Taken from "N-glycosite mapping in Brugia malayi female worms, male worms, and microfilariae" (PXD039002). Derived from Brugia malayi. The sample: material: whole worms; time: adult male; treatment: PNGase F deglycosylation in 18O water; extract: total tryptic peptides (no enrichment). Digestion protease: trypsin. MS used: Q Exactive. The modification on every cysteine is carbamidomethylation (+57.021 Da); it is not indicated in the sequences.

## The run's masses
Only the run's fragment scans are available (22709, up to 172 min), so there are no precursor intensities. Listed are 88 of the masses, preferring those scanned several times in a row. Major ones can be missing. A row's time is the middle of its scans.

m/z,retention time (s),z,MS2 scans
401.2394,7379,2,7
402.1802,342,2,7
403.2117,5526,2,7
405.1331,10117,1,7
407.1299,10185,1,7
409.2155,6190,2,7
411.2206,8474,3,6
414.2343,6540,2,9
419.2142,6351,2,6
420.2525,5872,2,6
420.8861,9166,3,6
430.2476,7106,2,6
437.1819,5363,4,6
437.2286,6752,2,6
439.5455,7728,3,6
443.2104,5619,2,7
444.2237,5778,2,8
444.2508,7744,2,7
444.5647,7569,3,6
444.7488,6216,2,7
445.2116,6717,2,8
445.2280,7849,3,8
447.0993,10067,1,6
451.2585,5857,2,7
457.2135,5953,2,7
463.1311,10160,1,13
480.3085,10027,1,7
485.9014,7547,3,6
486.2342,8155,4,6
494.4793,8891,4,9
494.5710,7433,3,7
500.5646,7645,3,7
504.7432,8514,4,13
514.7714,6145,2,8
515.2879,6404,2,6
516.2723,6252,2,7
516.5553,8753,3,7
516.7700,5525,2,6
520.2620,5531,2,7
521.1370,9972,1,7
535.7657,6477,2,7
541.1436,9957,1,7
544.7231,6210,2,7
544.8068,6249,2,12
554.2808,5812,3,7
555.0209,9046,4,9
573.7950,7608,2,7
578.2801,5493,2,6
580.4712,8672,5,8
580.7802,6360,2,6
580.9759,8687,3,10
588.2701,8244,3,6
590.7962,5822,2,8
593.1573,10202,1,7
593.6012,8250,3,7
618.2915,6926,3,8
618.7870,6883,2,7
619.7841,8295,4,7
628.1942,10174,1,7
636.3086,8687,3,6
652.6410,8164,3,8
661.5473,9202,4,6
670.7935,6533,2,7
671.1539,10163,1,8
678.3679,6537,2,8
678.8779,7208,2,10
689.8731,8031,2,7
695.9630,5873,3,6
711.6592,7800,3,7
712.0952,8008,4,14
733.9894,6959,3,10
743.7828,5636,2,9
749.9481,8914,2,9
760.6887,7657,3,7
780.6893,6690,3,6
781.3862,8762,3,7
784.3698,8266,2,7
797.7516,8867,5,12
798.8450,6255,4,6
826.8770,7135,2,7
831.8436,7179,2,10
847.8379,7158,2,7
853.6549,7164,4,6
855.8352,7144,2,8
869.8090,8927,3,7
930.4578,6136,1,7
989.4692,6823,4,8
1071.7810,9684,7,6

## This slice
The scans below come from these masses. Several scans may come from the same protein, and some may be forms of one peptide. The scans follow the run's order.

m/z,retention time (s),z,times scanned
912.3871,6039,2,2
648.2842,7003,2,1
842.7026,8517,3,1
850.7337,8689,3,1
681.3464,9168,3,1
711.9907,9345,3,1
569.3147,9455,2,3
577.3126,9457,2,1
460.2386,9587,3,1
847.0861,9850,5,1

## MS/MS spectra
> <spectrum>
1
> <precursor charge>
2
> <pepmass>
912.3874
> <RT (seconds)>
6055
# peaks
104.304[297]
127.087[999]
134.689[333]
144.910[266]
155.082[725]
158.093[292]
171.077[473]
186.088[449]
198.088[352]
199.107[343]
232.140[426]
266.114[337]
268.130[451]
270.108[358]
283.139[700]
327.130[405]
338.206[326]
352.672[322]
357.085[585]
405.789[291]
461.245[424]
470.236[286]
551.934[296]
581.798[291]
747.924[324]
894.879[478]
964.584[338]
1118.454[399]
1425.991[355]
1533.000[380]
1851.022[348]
Labelled peaks: no assignments
Proposed peptides: none found

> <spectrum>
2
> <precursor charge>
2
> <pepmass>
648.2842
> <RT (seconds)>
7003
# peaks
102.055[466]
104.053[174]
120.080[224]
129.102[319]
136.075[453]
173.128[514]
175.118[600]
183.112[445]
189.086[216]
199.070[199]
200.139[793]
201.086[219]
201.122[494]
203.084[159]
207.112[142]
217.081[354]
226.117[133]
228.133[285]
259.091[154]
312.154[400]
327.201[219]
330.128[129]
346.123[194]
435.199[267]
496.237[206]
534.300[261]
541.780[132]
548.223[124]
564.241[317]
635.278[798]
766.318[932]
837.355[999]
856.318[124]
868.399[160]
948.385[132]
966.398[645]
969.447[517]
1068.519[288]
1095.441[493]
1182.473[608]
Labelled peaks:
y1: 175.118
y3: 435.199
y4: 564.241
y5: 635.278
y6: 766.318
y7: 837.355
y8: 966.398
y9: 1095.441
y9++: 548.223
y10: 1182.473
b2: 201.122
y8-H2O: 948.385
b2-H2O: 183.112
b3-H2O: 312.154
a2: 173.128
internal SE-CO: 189.086
internal SE-H2O: 199.070
internal EA: 201.086
internal AM: 203.084
internal SE: 217.081
internal EE: 259.091
internal EEA: 330.128
internal SEE: 346.123
E immonium: 102.055
M immonium: 104.053
Proposed peptides:
1. LSEEAMAEMER: 99%
From: Bm8151 (Bm8151, A0A0K0JUX5)

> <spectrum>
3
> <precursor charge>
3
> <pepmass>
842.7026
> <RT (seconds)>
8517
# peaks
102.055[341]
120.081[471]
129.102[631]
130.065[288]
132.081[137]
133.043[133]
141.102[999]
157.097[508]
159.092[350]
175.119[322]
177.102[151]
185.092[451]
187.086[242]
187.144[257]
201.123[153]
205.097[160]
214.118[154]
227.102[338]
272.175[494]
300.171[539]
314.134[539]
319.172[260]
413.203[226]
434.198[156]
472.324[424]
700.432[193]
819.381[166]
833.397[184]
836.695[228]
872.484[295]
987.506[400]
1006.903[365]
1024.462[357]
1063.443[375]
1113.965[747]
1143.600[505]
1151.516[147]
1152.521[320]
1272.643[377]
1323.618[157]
Labelled peaks:
y7: 819.381
y17++: 1006.903
y18++: 1063.443
y19++: 1113.965
b2: 300.171
y1-H2O: 129.102
a2: 272.175
p-H2O+++: 836.695
E immonium: 102.055
C(cam) immonium: 133.043
W immonium: 159.092
Proposed peptides:
1. LWTLCDDEDSTKNELDDNTNK: 60%
From: Bm10618 (Bm10618, A0A1I9G415), if the peptide is right

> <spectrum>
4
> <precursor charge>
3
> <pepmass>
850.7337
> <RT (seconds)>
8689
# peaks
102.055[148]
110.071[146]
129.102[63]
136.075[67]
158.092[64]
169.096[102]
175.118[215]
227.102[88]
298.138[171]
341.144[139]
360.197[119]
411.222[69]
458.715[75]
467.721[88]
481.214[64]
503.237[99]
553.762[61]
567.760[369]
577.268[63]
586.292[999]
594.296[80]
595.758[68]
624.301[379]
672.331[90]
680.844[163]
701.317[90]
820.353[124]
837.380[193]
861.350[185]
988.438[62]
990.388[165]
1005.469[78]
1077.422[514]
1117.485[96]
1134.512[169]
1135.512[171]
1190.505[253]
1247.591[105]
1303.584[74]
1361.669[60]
Labelled peaks:
y1: 175.118
y3: 360.197
y5: 586.292
y6: 701.317
y7: 861.350
y8: 990.388
y9: 1077.422
y10: 1190.505
y10++: 595.758
y11: 1303.584
b4: 481.214
b5: 594.296
b7: 837.380
b8++: 467.721
b9: 1005.469
b9++: 503.237
b10: 1134.512
b10++: 567.760
b11: 1247.591
b11++: 624.301
b12++: 680.844
y1-NH3: 158.092
b5-NH3: 577.268
b7-NH3: 820.353
b8-H2O++: 458.715
b9-NH3: 988.438
b10-NH3: 1117.485
b12-NH3++: 672.331
internal PA: 169.096
internal EP: 227.102
internal EPA: 298.138
internal NEP: 341.144
internal PAEL: 411.222
E immonium: 102.055
H immonium: 110.071
b10 isotope: 1135.512
Proposed peptides:
1. QTNHINEPAELLISECDPENAR: 99%
From: Bm10618 (Bm10618, A0A1I9G415)

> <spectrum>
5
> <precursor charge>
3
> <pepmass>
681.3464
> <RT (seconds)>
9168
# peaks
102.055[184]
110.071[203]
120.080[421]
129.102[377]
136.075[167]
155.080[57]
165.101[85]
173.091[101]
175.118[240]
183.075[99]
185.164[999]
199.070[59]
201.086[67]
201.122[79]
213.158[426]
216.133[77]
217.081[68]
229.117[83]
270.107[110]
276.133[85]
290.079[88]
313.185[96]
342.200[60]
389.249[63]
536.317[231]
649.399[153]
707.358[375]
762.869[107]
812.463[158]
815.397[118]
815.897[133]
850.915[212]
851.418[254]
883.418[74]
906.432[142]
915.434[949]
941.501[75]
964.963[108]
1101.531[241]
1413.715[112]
Labelled peaks:
y1: 175.118
y3: 389.249
y4: 536.317
y5: 649.399
y6: 812.463
y11: 1413.715
y11++: 707.358
y13++: 815.397
y14++: 850.915
y15++: 915.434
y16++: 964.963
b2: 213.158
b3: 342.200
y12-H2O++: 762.869
y15-H2O++: 906.432
a2: 185.164
internal EA-CO: 173.091
internal EA-H2O: 183.075
internal SE-H2O: 199.070
internal EA: 201.086
internal VE-CO: 201.122
internal SK: 216.133
internal SE: 217.081
internal VE: 229.117
internal CE: 290.079
internal PSK: 313.185
E immonium: 102.055
F immonium: 120.080
Y immonium: 136.075
y13++ isotope: 815.897
y14++ isotope: 851.418
Proposed peptides:
1. LVEASEPSKCEYIFTLR: 99%
From: Glucosidase 2 subunit beta (Bm7665, A0A0H5SMP7)

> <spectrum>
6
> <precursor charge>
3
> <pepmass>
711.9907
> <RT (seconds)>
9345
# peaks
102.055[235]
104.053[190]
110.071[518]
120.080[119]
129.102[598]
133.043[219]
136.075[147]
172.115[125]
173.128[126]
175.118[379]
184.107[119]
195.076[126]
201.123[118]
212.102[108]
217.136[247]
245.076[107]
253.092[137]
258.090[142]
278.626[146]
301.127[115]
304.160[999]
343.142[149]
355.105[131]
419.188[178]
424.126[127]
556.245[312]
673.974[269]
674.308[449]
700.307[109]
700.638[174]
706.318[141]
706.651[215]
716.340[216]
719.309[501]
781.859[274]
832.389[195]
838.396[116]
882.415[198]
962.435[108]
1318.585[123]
Labelled peaks:
y1: 175.118
y2: 304.160
y3: 419.188
y4: 556.245
y4++: 278.626
y5: 719.309
y6: 832.389
y10: 1318.585
y11++: 716.340
y12++: 781.859
y13++: 838.396
y16+++: 673.974
b2: 212.102
b2-NH3: 195.076
b3-NH3: 355.105
a2: 184.107
p-NH3+++: 706.318
internal SL-CO: 173.128
internal SL: 201.123
internal ED: 245.076
internal HD: 253.092
internal PC: 258.090
internal YH: 301.127
E immonium: 102.055
M immonium: 104.053
H immonium: 110.071
C(cam) immonium: 133.043
Y immonium: 136.075
y16+++ isotope: 674.308
p-NH3+++ isotope: 706.651
Proposed peptides:
1. NPCSLMLEEDLLYHDER: 99%
From: Bm10618 (Bm10618, A0A1I9G415)

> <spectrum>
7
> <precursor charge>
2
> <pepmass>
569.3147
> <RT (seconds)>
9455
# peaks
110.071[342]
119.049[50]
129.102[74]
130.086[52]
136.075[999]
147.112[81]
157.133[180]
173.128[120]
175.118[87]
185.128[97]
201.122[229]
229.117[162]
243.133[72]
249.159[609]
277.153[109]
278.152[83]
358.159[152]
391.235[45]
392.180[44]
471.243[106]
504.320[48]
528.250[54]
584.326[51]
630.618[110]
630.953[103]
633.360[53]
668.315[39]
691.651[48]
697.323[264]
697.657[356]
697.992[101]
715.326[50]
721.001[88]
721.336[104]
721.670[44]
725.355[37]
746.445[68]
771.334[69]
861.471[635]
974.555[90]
Labelled peaks:
y1: 147.112
y2: 278.152
y3: 391.235
y4: 504.320
y5: 633.360
y6: 746.445
y7: 861.471
y8: 974.555
b2: 277.153
b3: 392.180
y1-H2O: 129.102
y1-NH3: 130.086
a2: 249.159
internal ID-CO: 201.122
internal ID: 229.117
internal LE: 243.133
internal DLE: 358.159
internal IDLE: 471.243
Y immonium: 136.075
Proposed peptides:
1. YIDLELLMK: 99%
From: Glucosidase 2 subunit beta (Bm7665, A0A0H5SMP7)

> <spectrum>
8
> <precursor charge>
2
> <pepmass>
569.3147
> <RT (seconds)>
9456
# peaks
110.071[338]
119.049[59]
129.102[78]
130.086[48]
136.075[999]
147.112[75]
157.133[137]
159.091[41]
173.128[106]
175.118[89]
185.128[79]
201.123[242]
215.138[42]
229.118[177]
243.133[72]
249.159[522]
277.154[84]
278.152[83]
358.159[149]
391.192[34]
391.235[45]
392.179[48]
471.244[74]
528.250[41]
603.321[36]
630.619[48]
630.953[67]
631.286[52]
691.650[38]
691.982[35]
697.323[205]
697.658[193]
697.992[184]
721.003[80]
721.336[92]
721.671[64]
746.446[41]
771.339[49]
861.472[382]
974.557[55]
The same precursor as scan 7 and at about the same time. The peaks in common include that scan's b2, b3, y1, y2, y3, y6, y7 and y8.
Labelled peaks:
y1: 147.112
y2: 278.152
y3: 391.235
y6: 746.446
y7: 861.472
y8: 974.557
b2: 277.154
b3: 392.179
y1-H2O: 129.102
y1-NH3: 130.086
a2: 249.159
internal ID-CO: 201.123
internal LE-CO: 215.138
internal ID: 229.118
internal LE: 243.133
internal DLE: 358.159
internal IDLE: 471.244
Y immonium: 136.075
Proposed peptides:
1. YIDLELLMK: 99%
From: Glucosidase 2 subunit beta (Bm7665, A0A0H5SMP7)

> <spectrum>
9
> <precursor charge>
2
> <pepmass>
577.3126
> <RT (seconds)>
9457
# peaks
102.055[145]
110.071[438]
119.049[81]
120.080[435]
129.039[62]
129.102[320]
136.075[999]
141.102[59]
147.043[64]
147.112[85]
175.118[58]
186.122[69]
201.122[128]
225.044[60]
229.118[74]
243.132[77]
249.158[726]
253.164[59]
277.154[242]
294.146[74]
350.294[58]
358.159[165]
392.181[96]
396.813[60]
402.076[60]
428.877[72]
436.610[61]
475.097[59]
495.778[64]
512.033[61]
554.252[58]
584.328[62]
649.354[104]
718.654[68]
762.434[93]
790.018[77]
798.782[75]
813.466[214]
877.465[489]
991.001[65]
Against scan 7, the neutral mass is about 16.00 Da heavier. The peaks in common include that scan's b2, b3 and y1. Moved by the same mass: that scan's y2 to 294.146, y5 to 649.354, y6 to 762.434, y7 to 877.465.
Labelled peaks:
y1: 147.112
y2: 294.146
y5: 649.354
y6: 762.434
y7: 877.465
y8++: 495.778
b2: 277.154
b3: 392.181
y1-H2O: 129.102
y7-CH4SO: 813.466
a2: 249.158
internal ID-CO: 201.122
internal ID: 229.118
internal LE: 243.132
internal DLE: 358.159
E immonium: 102.055
Y immonium: 136.075
Proposed peptides:
1. YIDLELLM(ox)K: 99%
From: Glucosidase 2 subunit beta (Bm7665, A0A0H5SMP7)

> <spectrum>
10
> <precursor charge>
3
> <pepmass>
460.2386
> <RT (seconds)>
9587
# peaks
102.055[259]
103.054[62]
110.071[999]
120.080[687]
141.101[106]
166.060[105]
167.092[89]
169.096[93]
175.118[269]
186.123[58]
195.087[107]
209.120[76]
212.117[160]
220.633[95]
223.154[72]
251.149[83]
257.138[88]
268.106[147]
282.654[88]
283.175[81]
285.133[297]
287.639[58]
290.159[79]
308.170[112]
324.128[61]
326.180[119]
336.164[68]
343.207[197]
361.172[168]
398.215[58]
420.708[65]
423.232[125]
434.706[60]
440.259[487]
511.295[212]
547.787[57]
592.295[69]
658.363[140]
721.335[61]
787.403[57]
Labelled peaks:
y1: 175.118
y3: 343.207
y4: 440.259
y4++: 220.633
y5: 511.295
y6: 658.363
y7: 787.403
y10++: 547.787
b2: 285.133
b3: 398.215
b5: 592.295
b6: 721.335
b6++: 361.172
b7++: 434.706
y3-NH3: 326.180
y4-NH3: 423.232
y4-NH3++: 212.117
a2: 257.138
internal AP-CO: 141.101
internal GH-CO: 167.092
internal AP: 169.096
internal GH: 195.087
internal HL-CO: 223.154
internal HL: 251.149
internal HLG: 308.170
internal GHE: 324.128
E immonium: 102.055
H immonium: 110.071
F immonium: 120.080
Proposed peptides:
1. FHLGHEFAPPAR: 99%
From: Bm8151 (Bm8151, A0A0K0JUX5)

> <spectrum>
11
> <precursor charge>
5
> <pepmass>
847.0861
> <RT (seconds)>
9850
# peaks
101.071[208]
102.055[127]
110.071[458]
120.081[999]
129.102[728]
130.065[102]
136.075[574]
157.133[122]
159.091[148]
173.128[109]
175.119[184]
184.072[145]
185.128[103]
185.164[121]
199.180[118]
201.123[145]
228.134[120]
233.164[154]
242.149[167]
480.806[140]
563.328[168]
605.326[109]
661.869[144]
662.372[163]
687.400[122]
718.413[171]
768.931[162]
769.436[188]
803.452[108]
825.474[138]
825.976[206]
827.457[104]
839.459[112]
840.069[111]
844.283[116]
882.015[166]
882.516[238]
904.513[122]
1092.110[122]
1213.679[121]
Labelled peaks:
y1: 175.119
y5: 563.328
y8++: 480.806
y12++: 687.400
y13++: 768.931
y14++: 825.474
y15++: 882.015
y19++: 1092.110
b11++: 605.326
b12++: 661.869
b13++: 718.413
b17++: 904.513
b15-H2O++: 803.452
b16-NH3++: 839.459
a2: 233.164
internal LA-CO: 157.133
internal IS-CO: 173.128
internal LA: 185.128
internal IS: 201.123
internal LN: 228.134
internal IQ: 242.149
Q immonium: 101.071
H immonium: 110.071
F immonium: 120.081
Y immonium: 136.075
b12++ isotope: 662.372
y13++ isotope: 769.436
y14++ isotope: 825.976
y15++ isotope: 882.516
Proposed peptides:
1. FISHHAKFGLALLSTAIQLSSFVLLYLNADKLRPPPPR: 90%
From: Bm8151 (Bm8151, A0A0K0JUX5)

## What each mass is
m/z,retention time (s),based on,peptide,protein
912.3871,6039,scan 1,no label,-
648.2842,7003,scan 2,LSEEAMAEMER,Bm8151 (A0A0K0JUX5)
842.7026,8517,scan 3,LWTLCDDEDSTKNELDDNTNK (uncertain),"Bm10618 (A0A1I9G415), if the peptide is right"
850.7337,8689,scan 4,QTNHINEPAELLISECDPENAR,Bm10618 (A0A1I9G415)
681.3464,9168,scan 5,LVEASEPSKCEYIFTLR,Glucosidase 2 subunit beta (A0A0H5SMP7)
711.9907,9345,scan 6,NPCSLMLEEDLLYHDER,Bm10618 (A0A1I9G415)
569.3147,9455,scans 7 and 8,YIDLELLMK,Glucosidase 2 subunit beta (A0A0H5SMP7)
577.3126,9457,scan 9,YIDLELLM(ox)K,Glucosidase 2 subunit beta (A0A0H5SMP7)
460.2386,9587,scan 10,FHLGHEFAPPAR,Bm8151 (A0A0K0JUX5)
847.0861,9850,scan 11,FISHHAKFGLALLSTAIQLSSFVLLYLNADKLRPPPPR,Bm8151 (A0A0K0JUX5)

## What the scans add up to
- Scans 2, 10 and 11: 3 peptides of Bm8151 (Bm8151, A0A0K0JUX5). These scans cover residues 21-70 and 72-82 of its 97 residues.
- Scans 4 and 6: 2 peptides of Bm10618 (Bm10618, A0A1I9G415). These scans cover residues 44-60 and 405-426 of its 1129 residues. Scan 3 may belong here too.
- Scans 5, 7, 8 and 9: 2 peptides of Glucosidase 2 subunit beta (Bm7665, A0A0H5SMP7). These scans cover residues 387-395 and 494-510 of its 528 residues.